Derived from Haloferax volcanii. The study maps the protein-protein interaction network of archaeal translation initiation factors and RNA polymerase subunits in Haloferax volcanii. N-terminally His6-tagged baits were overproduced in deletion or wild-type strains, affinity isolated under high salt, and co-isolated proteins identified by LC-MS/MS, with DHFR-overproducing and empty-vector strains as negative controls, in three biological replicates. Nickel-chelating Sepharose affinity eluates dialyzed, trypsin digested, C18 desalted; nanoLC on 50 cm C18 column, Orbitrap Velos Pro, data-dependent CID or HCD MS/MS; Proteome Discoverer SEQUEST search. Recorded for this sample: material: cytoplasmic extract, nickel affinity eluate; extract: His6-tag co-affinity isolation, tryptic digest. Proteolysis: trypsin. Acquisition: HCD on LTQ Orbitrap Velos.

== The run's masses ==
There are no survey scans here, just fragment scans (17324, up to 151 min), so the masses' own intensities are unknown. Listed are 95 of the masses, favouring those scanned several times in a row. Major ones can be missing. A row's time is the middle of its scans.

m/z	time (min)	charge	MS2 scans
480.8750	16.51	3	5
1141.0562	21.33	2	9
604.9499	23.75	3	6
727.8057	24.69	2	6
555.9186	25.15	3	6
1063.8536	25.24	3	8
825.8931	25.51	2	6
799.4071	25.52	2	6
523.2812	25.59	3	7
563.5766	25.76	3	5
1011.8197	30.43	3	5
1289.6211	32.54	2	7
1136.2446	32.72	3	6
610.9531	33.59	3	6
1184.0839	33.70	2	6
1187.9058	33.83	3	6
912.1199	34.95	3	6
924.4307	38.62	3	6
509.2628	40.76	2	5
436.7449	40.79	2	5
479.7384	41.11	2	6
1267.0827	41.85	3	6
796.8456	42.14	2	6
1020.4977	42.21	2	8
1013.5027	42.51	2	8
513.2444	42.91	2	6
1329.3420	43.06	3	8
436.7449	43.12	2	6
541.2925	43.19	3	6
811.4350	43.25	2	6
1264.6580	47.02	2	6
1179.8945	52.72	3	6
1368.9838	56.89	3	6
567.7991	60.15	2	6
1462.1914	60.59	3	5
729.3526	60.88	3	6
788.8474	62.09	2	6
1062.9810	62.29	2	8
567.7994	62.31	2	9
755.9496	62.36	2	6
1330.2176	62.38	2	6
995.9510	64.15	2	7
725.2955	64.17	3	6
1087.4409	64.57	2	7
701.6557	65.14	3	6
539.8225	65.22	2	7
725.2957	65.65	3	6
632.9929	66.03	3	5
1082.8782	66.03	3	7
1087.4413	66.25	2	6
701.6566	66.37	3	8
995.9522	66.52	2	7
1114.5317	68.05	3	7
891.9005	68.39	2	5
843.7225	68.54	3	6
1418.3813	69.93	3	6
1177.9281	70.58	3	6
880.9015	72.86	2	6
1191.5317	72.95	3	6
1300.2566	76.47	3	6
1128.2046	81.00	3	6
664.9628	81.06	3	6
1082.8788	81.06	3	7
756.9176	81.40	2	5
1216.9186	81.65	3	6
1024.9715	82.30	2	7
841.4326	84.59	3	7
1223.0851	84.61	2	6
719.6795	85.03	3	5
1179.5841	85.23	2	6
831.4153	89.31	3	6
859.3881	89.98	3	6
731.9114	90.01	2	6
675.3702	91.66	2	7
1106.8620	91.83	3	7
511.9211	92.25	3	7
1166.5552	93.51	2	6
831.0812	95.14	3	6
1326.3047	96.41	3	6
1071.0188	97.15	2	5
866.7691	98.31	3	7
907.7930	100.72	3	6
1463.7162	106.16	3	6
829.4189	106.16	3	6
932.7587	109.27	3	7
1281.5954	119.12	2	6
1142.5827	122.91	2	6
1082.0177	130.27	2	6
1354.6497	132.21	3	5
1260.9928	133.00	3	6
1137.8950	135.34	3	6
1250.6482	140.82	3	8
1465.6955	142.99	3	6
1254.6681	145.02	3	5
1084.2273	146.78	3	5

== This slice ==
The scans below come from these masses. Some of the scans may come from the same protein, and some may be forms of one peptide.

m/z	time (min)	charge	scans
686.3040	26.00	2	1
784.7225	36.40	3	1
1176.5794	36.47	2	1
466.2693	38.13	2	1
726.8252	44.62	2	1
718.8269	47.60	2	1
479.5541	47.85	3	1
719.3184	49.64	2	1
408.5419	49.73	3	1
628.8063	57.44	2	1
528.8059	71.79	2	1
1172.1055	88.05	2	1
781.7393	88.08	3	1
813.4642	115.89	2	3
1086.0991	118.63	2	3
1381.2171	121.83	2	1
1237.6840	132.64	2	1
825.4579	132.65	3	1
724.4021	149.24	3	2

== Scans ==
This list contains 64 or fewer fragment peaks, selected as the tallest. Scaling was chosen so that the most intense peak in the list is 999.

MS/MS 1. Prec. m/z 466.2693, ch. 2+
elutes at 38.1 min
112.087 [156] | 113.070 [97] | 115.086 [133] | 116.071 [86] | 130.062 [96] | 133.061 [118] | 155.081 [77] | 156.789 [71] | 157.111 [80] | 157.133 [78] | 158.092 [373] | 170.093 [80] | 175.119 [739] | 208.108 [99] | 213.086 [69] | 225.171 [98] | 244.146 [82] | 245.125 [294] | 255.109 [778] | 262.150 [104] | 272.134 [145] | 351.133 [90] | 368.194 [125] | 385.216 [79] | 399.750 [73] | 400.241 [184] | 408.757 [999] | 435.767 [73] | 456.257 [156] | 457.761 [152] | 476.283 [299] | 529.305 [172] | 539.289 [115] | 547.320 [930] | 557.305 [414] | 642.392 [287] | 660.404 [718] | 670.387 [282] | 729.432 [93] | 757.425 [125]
Proposed sequence: VREAITSR
Certainty: high, 95%
Protein: ABC transporter substrate-binding protein (FQA18_11100, A0A558G9Z4)
Annotated peaks:
mz,ion
547.320,y5
175.119,y1
158.092,y1-NH3
476.283,y4
245.125,y2-NH3
642.392,a6
670.387,b6
529.305,y5-H2O
456.257,b4
112.087,imm R-NH3
457.761,p-NH3^2
368.194,b3-NH3
757.425,b7
262.150,y2
385.216,b3

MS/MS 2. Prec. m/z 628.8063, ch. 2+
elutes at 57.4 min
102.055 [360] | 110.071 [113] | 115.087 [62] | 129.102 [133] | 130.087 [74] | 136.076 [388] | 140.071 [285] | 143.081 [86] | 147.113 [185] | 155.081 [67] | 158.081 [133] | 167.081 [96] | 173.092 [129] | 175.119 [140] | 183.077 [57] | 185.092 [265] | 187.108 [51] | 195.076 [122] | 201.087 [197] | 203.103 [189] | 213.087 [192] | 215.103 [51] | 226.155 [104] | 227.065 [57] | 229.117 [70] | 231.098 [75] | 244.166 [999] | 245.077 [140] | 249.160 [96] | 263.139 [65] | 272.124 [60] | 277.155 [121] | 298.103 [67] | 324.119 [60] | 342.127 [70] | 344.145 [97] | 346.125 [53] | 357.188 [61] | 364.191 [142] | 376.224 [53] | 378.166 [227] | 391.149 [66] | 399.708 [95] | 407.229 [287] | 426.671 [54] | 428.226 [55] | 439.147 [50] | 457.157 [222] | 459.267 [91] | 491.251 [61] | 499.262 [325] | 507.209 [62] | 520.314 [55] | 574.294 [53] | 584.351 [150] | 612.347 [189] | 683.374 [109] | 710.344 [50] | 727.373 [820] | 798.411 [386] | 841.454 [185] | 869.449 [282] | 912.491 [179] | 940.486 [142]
Proposed sequence: ETEDVYLYPK
Certainty: very high, 99%
Protein: LLM class flavin-dependent oxidoreductase (JK351_03360, A0A8T5CBD1)
Annotated peaks:
mz,ion
244.166,y2
136.076,imm Y
102.055,a1
407.229,y3
378.166,internal-DVY
457.157,b4-H2O
213.087,b2-H2O
203.103,a2
147.113,y1
129.102,y1-H2O
683.374,y5
226.155,y2-H2O
344.145,internal-EDV
231.098,b2
130.087,y1-NH3
342.127,b3-H2O
507.209,internal-EDVY
491.251,internal-DVYL
520.314,y4
346.125,internal-TED
376.224,internal-VYL

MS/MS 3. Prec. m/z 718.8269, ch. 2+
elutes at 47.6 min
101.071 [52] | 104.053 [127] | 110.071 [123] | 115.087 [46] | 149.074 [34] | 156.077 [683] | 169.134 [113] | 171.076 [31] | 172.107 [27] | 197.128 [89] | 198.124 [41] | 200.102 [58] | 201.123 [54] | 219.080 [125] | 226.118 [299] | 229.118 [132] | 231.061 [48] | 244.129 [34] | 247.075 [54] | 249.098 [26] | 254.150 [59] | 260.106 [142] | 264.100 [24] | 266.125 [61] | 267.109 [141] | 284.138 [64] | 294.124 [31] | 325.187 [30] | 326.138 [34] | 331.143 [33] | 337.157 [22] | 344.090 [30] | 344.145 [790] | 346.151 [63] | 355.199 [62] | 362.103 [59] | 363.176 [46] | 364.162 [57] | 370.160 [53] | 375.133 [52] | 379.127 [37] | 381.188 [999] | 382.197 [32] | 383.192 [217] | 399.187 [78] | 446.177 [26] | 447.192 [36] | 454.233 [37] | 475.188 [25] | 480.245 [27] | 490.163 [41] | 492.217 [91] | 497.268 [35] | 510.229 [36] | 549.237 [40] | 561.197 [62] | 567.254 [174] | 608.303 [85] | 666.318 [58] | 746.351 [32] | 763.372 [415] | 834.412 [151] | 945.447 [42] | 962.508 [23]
Proposed sequence: IDDMQAPVGEPQH
Certainty: very high, 99%
Protein: Rrf2 family transcriptional regulator (JK351_09405, A0A8T5CXZ1)
Annotated peaks:
mz,ion
381.188,y3
344.145,b3
156.077,y1
763.372,y7
226.118,internal-PQ
383.192,internal-PVGE
567.254,y5
834.412,y8
260.106,internal-MQ
267.109,y2-NH3
229.118,b2
104.053,imm M
219.080,internal-DM-CO
110.071,imm H
169.134,internal-PV-CO
492.217,y4-H2O
197.128,internal-PV
608.303,internal-PVGEPQ
284.138,y2
266.125,y2-H2O
254.150,internal-PVG
362.103,internal-DDM
666.318,y6
200.102,internal-QA
364.162,y3-NH3
201.123,a2
247.075,internal-DM
101.071,imm Q
375.133,internal-DMQ
231.061,internal-DD
363.176,y3-H2O
945.447,y9-NH3
198.124,internal-PQ-CO
490.163,internal-DDMQ
549.237,y5-H2O
447.192,a4
510.229,y4
326.138,b3-H2O
331.143,internal-MQA
746.351,y7-NH3
382.197,y7^2
325.187,internal-APVG
480.245,internal-PVGEP
172.107,internal-QA-CO
475.188,b4

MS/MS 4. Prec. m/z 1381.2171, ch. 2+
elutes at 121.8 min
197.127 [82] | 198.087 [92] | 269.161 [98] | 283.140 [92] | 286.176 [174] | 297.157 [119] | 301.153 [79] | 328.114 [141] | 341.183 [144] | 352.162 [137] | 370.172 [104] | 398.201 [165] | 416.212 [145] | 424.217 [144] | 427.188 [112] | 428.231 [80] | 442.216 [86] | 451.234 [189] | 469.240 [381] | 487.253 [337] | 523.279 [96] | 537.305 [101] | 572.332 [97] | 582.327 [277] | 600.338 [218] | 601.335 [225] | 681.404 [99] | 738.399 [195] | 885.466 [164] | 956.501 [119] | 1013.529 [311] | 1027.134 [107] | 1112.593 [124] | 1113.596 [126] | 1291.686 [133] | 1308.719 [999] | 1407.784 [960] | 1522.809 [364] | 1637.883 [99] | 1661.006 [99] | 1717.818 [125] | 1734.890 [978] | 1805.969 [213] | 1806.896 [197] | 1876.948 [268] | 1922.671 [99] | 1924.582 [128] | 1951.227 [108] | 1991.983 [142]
Proposed sequence: AGSVTALVADAAPDDVPVVGAFHNLAAGR
Certainty: very high, 99%
Protein: NADPH-dependent F420 reductase (npdG, A0A558GCE4)
Annotated peaks:
mz,ion
1308.719,y13
1734.890,y17
1407.784,y14
469.240,b6-H2O
1522.809,y15
487.253,b6
1013.529,y10
582.327,b7-H2O
1876.948,b21
601.335,y6
600.338,b7
738.399,y7
286.176,internal-TAL
398.201,b5-H2O
885.466,b10
416.212,b5
1991.983,y20
328.114,internal-PDD
1291.686,y13-NH3
1113.596,y11 iso1
1112.593,y11
297.157,b4-H2O
956.501,b11
681.404,b8-H2O
198.087,b3-H2O
197.127,internal-VP

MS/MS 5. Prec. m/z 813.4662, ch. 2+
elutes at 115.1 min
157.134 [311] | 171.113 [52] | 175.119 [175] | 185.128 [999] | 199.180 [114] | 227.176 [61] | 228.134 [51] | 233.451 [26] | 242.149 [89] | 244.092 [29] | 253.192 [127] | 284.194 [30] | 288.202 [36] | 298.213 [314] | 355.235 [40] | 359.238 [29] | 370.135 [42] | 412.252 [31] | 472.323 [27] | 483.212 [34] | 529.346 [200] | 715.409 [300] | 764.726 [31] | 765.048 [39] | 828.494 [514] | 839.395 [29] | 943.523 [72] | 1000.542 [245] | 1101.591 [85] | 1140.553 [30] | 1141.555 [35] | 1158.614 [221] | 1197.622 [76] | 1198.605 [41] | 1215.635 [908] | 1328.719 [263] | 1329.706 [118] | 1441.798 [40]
Proposed sequence: IALLGGTGDIGEGLALR
Certainty: very high, 99%
Protein: NADPH-dependent F420 reductase (npdG, A0A558GCE4)
Annotated peaks:
mz,ion
185.128,b2
1215.635,y13
828.494,y8
298.213,b3
157.134,a2
715.409,y7
1328.719,y14
1000.542,y10
1158.614,y12
529.346,y5
175.119,y1
199.180,internal-LL-CO
242.149,internal-GLA
1101.591,y11
1197.622,y13-H2O
943.523,y9
227.176,internal-LL
171.113,internal-LG
228.134,internal-LGG
1198.605,y13-NH3
1441.798,y15
355.235,internal-ALLG
288.202,y2
359.238,y3
244.092,internal-GEG
472.323,y4

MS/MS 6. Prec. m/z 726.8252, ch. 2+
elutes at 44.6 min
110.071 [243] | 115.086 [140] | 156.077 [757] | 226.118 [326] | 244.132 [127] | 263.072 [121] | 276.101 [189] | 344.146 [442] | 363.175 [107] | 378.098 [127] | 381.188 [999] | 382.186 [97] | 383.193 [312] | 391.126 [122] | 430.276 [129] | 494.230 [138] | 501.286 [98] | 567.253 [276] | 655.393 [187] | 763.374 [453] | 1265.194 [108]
Relative to scan 3, this peptide measures about 16.00 Da heavier. The peaks in common include that scan's b3, y1, y3, y5 and y7.
Proposed sequence: IDDM[Oxidation]QAPVGEPQH
Certainty: high, 90%
Protein: Rrf2 family transcriptional regulator (JK351_09405, A0A8T5CXZ1)
Annotated peaks:
mz,ion
381.188,y3
156.077,y1
763.374,y7
344.146,b3
226.118,internal-PQ
383.193,internal-PVGE
567.253,y5
110.071,imm H
276.101,internal-M[Oxidation]Q
378.098,internal-DDM[Oxidation]
391.126,internal-DM[Oxidation]Q
263.072,internal-DM[Oxidation]
363.175,y3-H2O
382.186,y7^2

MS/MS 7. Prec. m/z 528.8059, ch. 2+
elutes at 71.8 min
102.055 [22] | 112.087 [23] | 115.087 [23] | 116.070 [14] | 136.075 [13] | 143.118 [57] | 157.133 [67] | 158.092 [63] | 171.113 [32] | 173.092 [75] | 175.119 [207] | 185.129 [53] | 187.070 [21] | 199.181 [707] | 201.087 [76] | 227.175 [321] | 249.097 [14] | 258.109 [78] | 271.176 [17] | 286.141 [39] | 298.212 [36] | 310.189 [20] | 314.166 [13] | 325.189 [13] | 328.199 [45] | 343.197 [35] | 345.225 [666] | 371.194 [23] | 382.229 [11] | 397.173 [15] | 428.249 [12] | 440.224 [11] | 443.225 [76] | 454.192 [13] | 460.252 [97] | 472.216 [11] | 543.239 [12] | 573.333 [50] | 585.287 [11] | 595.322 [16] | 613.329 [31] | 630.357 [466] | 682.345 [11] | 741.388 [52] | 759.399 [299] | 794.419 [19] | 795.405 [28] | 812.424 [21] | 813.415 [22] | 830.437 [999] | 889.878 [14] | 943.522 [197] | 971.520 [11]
Proposed sequence: LLAEGIDGLR
Certainty: very high, 99%
Protein: NADPH-dependent F420 reductase (npdG, A0A558GCE4)
Annotated peaks:
mz,ion
830.437,y8
199.181,a2
345.225,y3
630.357,y6
227.175,b2
759.399,y7
175.119,y1
943.522,y9
460.252,y4
258.109,internal-AEG
443.225,y4-NH3
201.087,internal-AE
173.092,internal-AE-CO
157.133,internal-LA-CO
158.092,y1-NH3
143.118,internal-GI-CO
185.129,internal-LA
741.388,y7-H2O
573.333,y5
328.199,y3-NH3
286.141,internal-GID
298.212,b3
171.113,internal-GI
613.329,y6-NH3
112.087,imm R-NH3
371.194,y7-H2O^2
813.415,y8-NH3
102.055,imm E
812.424,y8-H2O
187.070,internal-EG
271.176,y2-NH3

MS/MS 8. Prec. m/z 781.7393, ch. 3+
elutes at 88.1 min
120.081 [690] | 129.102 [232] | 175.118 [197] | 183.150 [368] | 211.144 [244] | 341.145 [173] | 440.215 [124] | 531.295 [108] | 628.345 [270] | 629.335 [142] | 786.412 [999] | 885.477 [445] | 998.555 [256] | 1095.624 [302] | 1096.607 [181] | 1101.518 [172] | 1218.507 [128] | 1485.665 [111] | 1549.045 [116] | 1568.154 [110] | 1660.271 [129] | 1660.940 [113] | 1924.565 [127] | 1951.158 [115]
Proposed sequence: FKPENVAEGEFPLVGTPEQVR
Certainty: high, 90%
Protein: LLM class flavin-dependent oxidoreductase (JK351_03360, A0A8T5CBD1)
Annotated peaks:
mz,ion
786.412,b7
120.081,imm F
885.477,y8
183.150,internal-PL-CO
1095.624,y10
628.345,y5
998.555,y9
211.144,internal-PL
175.118,y1
341.145,internal-PEN
1101.518,b10
440.215,internal-PENV
531.295,y4

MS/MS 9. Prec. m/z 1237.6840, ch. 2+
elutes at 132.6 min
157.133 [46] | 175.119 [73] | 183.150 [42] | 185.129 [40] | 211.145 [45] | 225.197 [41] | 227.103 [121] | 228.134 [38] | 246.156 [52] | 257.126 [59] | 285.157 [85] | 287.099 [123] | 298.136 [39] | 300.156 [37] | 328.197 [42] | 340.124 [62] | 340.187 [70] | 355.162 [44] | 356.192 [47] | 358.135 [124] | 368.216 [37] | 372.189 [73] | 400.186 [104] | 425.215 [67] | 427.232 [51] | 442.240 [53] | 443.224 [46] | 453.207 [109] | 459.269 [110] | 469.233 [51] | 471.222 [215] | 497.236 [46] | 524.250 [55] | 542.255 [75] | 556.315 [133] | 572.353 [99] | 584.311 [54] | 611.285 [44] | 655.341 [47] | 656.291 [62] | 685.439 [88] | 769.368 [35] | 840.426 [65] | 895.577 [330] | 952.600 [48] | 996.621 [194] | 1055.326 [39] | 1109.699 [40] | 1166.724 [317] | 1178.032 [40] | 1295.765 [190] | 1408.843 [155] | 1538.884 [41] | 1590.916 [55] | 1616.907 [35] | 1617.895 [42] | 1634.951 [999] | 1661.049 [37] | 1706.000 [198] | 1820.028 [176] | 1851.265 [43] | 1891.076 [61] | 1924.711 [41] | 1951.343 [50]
Proposed sequence: ALDGGGLANAPEIEGITPLLINVAR
Certainty: very high, 99%
Protein: NADPH-dependent F420 reductase (npdG, A0A558GCE4)
Annotated peaks:
mz,ion
1634.951,y15
895.577,y8
1166.724,y11
471.222,b6
1706.000,y16
996.621,y9
1295.765,y12
1820.028,y17
1408.843,y13
287.099,internal-DGGG
227.103,internal-PE
459.269,y4
453.207,b6-H2O
572.353,y5
685.439,y6
285.157,internal-NVA
175.119,y1
340.187,internal-PEI
840.426,b10
1891.076,y18
257.126,internal-ANA
584.311,b7
442.240,y4-NH3
246.156,y2
469.233,internal-PEIE
655.341,b8
356.192,internal-GLAN
157.133,a2
443.224,a6
211.145,internal-PL
183.150,internal-PL-CO
328.197,y3-NH3
185.129,b2
1109.699,y10
228.134,internal-IN
300.156,b3

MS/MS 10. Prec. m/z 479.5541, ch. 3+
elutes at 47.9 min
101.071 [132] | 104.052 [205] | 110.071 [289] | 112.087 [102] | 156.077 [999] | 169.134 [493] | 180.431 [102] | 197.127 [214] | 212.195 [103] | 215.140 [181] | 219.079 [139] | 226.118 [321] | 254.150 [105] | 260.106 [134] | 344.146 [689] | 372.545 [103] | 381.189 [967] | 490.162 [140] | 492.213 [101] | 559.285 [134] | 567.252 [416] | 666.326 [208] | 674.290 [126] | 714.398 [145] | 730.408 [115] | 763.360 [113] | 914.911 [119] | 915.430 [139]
Same neutral mass as scan 3, in a different charge state and at about the same time. Shared peaks include scan 3's b3, y1, y3, y5 and y6.
Proposed sequence: IDDMQAPVGEPQH
Certainty: very high, 99%
Protein: Rrf2 family transcriptional regulator (JK351_09405, A0A8T5CXZ1)
Annotated peaks:
mz,ion
156.077,y1
381.189,y3
344.146,b3
169.134,internal-PV-CO
567.252,y5
226.118,internal-PQ
110.071,imm H
197.127,internal-PV
666.326,y6
104.052,imm M
490.162,internal-DDMQ
260.106,internal-MQ
101.071,imm Q
674.290,b6
254.150,internal-PVG
492.213,y4-H2O

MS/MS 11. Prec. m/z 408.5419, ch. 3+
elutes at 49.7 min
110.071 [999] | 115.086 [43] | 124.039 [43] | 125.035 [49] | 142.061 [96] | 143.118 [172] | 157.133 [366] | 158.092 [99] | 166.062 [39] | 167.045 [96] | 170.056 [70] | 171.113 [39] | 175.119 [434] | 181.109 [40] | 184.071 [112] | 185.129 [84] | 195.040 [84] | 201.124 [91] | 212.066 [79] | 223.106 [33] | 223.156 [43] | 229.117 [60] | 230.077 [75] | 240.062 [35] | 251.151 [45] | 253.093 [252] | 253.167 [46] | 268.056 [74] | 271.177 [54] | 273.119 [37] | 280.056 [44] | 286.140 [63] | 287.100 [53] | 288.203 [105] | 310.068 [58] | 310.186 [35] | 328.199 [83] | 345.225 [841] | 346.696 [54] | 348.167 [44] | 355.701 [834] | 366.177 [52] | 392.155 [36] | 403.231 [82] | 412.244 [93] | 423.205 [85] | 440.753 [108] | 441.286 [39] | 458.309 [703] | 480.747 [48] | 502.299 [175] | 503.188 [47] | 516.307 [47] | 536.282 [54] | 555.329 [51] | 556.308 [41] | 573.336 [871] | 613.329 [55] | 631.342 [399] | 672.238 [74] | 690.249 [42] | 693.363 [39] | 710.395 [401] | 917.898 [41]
Proposed sequence: NNDGLHDLGIR
Certainty: very high, 99%
Protein: NADPH-dependent F420 reductase (npdG, A0A558GCE4)
Annotated peaks:
mz,ion
110.071,imm H
573.336,y5
345.225,y3
355.701,y6^2
458.309,y4
175.119,y1
710.395,y6
253.093,internal-HD
143.118,internal-GL-CO
440.753,y8^2
288.203,y2
158.092,y1-NH3
412.244,y7^2
201.124,internal-DL-CO
328.199,y3-NH3
212.066,b2-NH3
230.077,internal-ND
286.140,internal-DGL
229.117,internal-DL
271.177,y2-NH3
346.696,y6-H2O^2
287.100,internal-NDG
366.177,internal-LHD
555.329,y5-H2O
251.151,internal-LH
223.156,internal-LH-CO
556.308,y5-NH3
171.113,internal-GL
441.286,y4-NH3
693.363,y6-NH3

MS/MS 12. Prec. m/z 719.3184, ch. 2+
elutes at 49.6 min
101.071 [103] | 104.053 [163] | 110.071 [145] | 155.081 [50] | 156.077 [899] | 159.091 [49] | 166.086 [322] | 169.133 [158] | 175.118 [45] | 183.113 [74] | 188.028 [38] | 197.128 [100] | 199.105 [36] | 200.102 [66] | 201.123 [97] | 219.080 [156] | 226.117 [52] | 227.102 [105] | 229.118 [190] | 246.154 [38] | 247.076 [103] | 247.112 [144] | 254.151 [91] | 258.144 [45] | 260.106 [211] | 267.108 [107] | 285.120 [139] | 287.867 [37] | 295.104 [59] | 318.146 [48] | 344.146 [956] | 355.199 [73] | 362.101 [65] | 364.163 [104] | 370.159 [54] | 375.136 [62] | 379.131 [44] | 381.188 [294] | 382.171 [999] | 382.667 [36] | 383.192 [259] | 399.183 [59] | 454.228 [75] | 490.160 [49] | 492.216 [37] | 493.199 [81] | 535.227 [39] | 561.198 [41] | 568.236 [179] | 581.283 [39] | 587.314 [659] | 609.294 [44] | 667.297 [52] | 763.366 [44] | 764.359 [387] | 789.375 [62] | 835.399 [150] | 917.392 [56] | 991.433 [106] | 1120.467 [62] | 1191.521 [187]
Relative to scan 10, this peptide measures about 0.98 Da heavier. The peaks in common include scan 10's b3 and y1. Moved by the same mass: that scan's y3 to 382.171, y5 to 568.236.
Proposed sequence: IDDMQAPVGEPQ[Deamidated]H
Certainty: very high, 99%
Protein: Rrf2 family transcriptional regulator (JK351_09405, A0A8T5CXZ1)
Annotated peaks:
mz,ion
382.171,y3
344.146,b3
156.077,y1
764.359,y7
383.192,internal-PVGE
260.106,internal-MQ
229.118,b2
1191.521,y11-H2O
568.236,y5
104.053,imm M
169.133,internal-PV-CO
219.080,internal-DM-CO
835.399,y8
110.071,imm H
285.120,y2
267.108,y2-H2O
227.102,internal-EP
364.163,y3-H2O
247.076,internal-DM
101.071,imm Q
197.128,internal-PV
201.123,a2
254.151,internal-PVG
493.199,y4-H2O
200.102,internal-QA
362.101,internal-DDM
375.136,internal-DMQ
490.160,internal-DDMQ

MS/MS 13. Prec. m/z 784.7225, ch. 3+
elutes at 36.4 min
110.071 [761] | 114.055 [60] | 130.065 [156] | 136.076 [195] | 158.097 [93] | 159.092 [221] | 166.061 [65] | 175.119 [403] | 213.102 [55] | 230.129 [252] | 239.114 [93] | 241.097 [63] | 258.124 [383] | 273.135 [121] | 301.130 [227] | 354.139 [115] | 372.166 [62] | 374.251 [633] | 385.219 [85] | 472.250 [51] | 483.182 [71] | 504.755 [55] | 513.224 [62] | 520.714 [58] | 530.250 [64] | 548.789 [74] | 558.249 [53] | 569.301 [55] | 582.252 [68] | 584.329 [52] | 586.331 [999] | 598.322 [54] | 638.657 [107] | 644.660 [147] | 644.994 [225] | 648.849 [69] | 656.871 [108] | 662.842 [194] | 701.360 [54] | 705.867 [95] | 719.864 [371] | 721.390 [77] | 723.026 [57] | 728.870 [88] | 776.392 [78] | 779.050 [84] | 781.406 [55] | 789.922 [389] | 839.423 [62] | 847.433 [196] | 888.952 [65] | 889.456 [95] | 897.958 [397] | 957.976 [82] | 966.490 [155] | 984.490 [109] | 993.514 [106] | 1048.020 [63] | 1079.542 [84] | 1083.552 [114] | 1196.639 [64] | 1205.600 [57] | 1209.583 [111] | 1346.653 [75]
Proposed sequence: WAYHTDHEVIVGSRDPDKAR
Certainty: very high, 99%
Protein: NADPH-dependent F420 reductase (npdG, A0A558GCE4)
Annotated peaks:
mz,ion
586.331,y5
110.071,imm H
374.251,y3
175.119,y1
897.958,y16^2
789.922,y14^2
258.124,b2
230.129,a2
301.130,internal-YH
644.994,y17^3 iso1
159.092,imm W
847.433,y15^2
136.076,imm Y
966.490,y17^2
644.660,y17^3
273.135,internal-YH-CO
354.139,internal-HTD
984.490,y9-NH3
656.871,y12^2
889.456,y16-H2O^2 iso1
239.114,internal-HT
779.050,p-NH3^3
957.976,y17-NH3^2
721.390,y13^2
483.182,internal-TDHE
888.952,y16-H2O^2
1196.639,y11-NH3
530.250,a4
1048.020,y18^2
372.166,internal-AYH
520.714,b8^2
569.301,y5-NH3
781.406,y14-NH3^2
701.360,y6
558.249,b4
472.250,y4-NH3

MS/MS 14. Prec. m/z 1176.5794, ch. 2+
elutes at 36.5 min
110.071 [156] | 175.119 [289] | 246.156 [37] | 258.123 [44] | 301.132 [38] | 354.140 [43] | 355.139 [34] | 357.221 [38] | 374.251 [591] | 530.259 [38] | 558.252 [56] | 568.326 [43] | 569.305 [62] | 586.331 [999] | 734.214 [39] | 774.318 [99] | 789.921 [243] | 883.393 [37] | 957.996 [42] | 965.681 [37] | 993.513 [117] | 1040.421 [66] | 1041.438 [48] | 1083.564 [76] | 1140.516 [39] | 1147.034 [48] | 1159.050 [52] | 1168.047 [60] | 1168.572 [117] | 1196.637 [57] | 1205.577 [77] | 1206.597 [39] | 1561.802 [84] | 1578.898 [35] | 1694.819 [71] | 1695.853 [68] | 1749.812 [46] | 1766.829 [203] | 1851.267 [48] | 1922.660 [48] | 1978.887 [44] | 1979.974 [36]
Same neutral mass as scan 13, in a different charge state and at about the same time. Shared peaks include that scan's b2, y1, y3, y5 and y14^2.
Proposed sequence: WAYHTDHEVIVGSRDPDKAR
Certainty: high, 90%
Protein: NADPH-dependent F420 reductase (npdG, A0A558GCE4)
Annotated peaks:
mz,ion
586.331,y5
374.251,y3
175.119,y1
789.921,y14^2
1766.829,b15
110.071,imm H
774.318,b6
1561.802,y14-NH3
1083.564,y10-NH3
1040.421,b8
569.305,y5-NH3
1196.637,y11-NH3
1749.812,b15-NH3
258.123,b2
1978.887,b17
354.140,internal-HTD
568.326,y5-H2O
301.132,internal-YH
357.221,y3-NH3
246.156,y2

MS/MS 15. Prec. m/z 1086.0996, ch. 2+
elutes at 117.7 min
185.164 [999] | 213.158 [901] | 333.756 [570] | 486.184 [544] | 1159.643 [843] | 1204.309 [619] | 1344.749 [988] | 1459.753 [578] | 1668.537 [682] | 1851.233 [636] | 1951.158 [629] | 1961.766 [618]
Proposed sequence: LVIDGTLDGKDDTSNILILR
Certainty: low, 60%
Other candidates: something else - low, 40%
Protein: Rrf2 family transcriptional regulator (JK351_09405, A0A8T5CXZ1), if the peptide is right
Annotated peaks:
mz,ion
185.164,a2
1344.749,y12
213.158,b2
1159.643,y10
1459.753,y13

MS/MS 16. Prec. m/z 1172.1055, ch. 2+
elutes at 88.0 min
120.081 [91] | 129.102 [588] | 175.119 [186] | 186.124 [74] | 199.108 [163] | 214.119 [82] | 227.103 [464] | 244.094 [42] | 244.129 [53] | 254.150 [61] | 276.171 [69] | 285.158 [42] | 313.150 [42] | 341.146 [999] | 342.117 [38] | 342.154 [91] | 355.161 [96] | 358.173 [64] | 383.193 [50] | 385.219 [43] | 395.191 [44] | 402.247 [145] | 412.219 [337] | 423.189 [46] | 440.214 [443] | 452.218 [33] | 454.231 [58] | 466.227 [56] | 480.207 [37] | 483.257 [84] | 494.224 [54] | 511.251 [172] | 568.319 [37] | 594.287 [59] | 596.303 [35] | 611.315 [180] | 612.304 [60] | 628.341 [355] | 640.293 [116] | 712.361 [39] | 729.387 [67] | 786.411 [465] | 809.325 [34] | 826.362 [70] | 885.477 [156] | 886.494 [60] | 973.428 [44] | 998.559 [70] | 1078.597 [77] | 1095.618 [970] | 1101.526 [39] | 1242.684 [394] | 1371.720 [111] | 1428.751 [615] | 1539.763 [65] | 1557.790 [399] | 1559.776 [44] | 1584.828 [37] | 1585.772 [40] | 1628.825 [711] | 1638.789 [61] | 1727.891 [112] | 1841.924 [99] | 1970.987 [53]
The same neutral mass as scan 8, at another charge and at about the same time. Recurring here: scan 8's b7, b10, y1, y5, y8, y9 and y10.
Proposed sequence: FKPENVAEGEFPLVGTPEQVR
Certainty: very high, 98%
Protein: LLM class flavin-dependent oxidoreductase (JK351_03360, A0A8T5CBD1)
Annotated peaks:
mz,ion
341.146,internal-PEN
1095.618,y10
1628.825,y15
1428.751,y13
786.411,b7
227.103,internal-PE
440.214,internal-PENV
1557.790,b14
1242.684,y11
628.341,y5
175.119,y1
611.315,y5-NH3
511.251,internal-PENVA
199.108,internal-TP
885.477,y8
402.247,y3
640.293,internal-PENVAE
1727.891,y16
1371.720,y12
1841.924,y17
355.161,internal-PEQ
120.081,imm F
214.119,internal-NV
1078.597,y10-NH3
186.124,internal-NV-CO
998.559,y9
276.171,b2
729.387,y6
1539.763,b14-H2O
454.231,internal-PEQV
1970.987,y18
385.219,y3-NH3
285.158,internal-NVA
244.094,internal-EN
1101.526,b10
712.361,y6-NH3

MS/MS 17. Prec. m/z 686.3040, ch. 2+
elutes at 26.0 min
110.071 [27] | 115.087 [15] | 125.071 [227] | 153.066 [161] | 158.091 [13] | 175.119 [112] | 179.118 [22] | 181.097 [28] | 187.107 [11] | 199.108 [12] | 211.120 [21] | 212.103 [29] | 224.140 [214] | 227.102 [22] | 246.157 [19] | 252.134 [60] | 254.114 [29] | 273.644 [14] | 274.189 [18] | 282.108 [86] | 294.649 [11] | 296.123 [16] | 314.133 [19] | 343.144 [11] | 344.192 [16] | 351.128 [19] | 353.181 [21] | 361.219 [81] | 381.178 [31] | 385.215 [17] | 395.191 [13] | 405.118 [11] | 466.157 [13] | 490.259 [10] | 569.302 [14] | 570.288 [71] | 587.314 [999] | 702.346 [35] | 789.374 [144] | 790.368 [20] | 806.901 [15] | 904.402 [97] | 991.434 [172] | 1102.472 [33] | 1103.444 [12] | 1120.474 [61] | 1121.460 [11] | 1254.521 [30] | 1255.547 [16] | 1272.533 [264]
Proposed sequence: unassigned

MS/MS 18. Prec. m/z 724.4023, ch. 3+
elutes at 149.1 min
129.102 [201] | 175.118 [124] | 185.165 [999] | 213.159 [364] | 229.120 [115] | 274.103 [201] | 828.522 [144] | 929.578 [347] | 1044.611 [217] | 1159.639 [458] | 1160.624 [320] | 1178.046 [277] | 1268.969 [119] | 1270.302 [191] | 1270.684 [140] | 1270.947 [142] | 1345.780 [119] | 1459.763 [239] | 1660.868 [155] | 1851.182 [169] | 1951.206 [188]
Proposed sequence: LVIDGTLDGKDDTSNILILR
Certainty: high, 90%
Protein: Rrf2 family transcriptional regulator (JK351_09405, A0A8T5CXZ1)
Annotated peaks:
mz,ion
185.165,a2
1159.639,y10
213.159,b2
929.578,y8
1459.763,y13
1044.611,y9
274.103,internal-DGT
828.522,y7
1270.684,y11-NH3
175.118,y1

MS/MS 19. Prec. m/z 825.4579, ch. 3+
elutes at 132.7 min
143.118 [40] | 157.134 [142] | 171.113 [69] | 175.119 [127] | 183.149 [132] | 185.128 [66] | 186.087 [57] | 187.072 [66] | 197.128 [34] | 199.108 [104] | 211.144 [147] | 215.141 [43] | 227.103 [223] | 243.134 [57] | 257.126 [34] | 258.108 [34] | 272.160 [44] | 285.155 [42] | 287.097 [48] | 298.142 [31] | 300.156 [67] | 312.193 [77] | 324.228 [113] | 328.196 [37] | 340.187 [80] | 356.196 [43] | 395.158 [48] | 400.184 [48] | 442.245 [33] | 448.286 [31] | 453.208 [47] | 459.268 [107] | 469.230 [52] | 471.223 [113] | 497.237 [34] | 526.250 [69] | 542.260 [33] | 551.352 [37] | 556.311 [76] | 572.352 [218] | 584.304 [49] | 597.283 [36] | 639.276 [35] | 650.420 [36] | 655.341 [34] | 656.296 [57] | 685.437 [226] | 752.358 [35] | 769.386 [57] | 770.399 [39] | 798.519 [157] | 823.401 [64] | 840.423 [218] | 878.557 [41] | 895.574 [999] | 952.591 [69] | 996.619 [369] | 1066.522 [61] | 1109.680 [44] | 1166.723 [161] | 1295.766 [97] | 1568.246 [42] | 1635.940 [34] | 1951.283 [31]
Same neutral mass as scan 9, in a different charge state and at about the same time. Recurring here: that scan's y1, y4, y5, y6, y8, y9, y11 and y12.
Proposed sequence: ALDGGGLANAPEIEGITPLLINVAR
Certainty: very high, 99%
Protein: NADPH-dependent F420 reductase (npdG, A0A558GCE4)
Annotated peaks:
mz,ion
895.574,y8
996.619,y9
685.437,y6
227.103,internal-PE
840.423,b10
572.352,y5
1166.723,y11
798.519,y7
211.144,internal-PL
157.134,a2
183.149,internal-PL-CO
175.119,y1
324.228,internal-PLL
471.223,b6
459.268,y4
199.108,internal-TP
1295.766,y12
340.187,internal-PEI
312.193,internal-ITP
556.311,a7
526.250,internal-PEIEG
171.113,internal-GL
300.156,b3
187.072,internal-EG
185.128,b2
823.401,b10-NH3
1066.522,b12
186.087,internal-AN
769.386,b9
243.134,internal-EI
469.230,internal-PEIE
584.304,b7
287.097,internal-DGGG
453.208,b6-H2O
272.160,a3
215.141,internal-IT
285.155,internal-NVA
878.557,y8-NH3
143.118,internal-GL-CO
328.196,y3-NH3
551.352,internal-PLLIN
650.420,internal-PLLINV
752.358,b9-NH3
197.128,internal-IT-H2O
655.341,b8
257.126,internal-ANA
442.245,y4-NH3
298.142,internal-APE
448.286,y8^2

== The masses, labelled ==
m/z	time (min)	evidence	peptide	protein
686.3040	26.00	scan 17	unassigned	-
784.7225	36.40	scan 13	WAYHTDHEVIVGSRDPDKAR	npdG
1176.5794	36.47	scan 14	WAYHTDHEVIVGSRDPDKAR	npdG
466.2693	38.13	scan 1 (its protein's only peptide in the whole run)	VREAITSR	ABC transporter substrate-binding protein (A0A558G9Z4) (rests on one peptide)
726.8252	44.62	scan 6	IDDM[Oxidation]QAPVGEPQH	Rrf2 family transcriptional regulator (A0A8T5CXZ1)
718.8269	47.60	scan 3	IDDMQAPVGEPQH	Rrf2 family transcriptional regulator (A0A8T5CXZ1)
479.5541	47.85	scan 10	IDDMQAPVGEPQH	Rrf2 family transcriptional regulator (A0A8T5CXZ1)
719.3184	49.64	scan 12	IDDMQAPVGEPQ[Deamidated]H	Rrf2 family transcriptional regulator (A0A8T5CXZ1)
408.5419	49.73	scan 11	NNDGLHDLGIR	npdG
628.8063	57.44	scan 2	ETEDVYLYPK	LLM class flavin-dependent oxidoreductase (A0A8T5CBD1)
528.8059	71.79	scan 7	LLAEGIDGLR	npdG
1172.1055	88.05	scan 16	FKPENVAEGEFPLVGTPEQVR	LLM class flavin-dependent oxidoreductase (A0A8T5CBD1)
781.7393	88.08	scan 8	FKPENVAEGEFPLVGTPEQVR	LLM class flavin-dependent oxidoreductase (A0A8T5CBD1)
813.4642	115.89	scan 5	IALLGGTGDIGEGLALR	npdG
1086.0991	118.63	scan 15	LVIDGTLDGKDDTSNILILR (uncertain)	Rrf2 family transcriptional regulator (A0A8T5CXZ1), if the peptide is right
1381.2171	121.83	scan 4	AGSVTALVADAAPDDVPVVGAFHNLAAGR	npdG
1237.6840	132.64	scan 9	ALDGGGLANAPEIEGITPLLINVAR	npdG
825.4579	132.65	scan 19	ALDGGGLANAPEIEGITPLLINVAR	npdG
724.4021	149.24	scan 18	LVIDGTLDGKDDTSNILILR	Rrf2 family transcriptional regulator (A0A8T5CXZ1)

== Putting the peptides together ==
- Scans 2, 8 and 16: 2 peptides of LLM class flavin-dependent oxidoreductase (JK351_03360, A0A8T5CBD1). These scans cover residues 71-80 and 258-278 of its 317 residues.
- Scans 3, 6, 10, 12 and 18: 2 peptides of Rrf2 family transcriptional regulator (JK351_09405, A0A8T5CXZ1). These scans cover residues 145-177 of its 177 residues. Scan 15 may belong here too.
- Scans 4, 5, 7, 9, 11, 13, 14 and 19: 6 peptides of NADPH-dependent F420 reductase (npdG, A0A558GCE4). These scans cover residues 3-39, 120-148 and 175-220 of its 222 residues.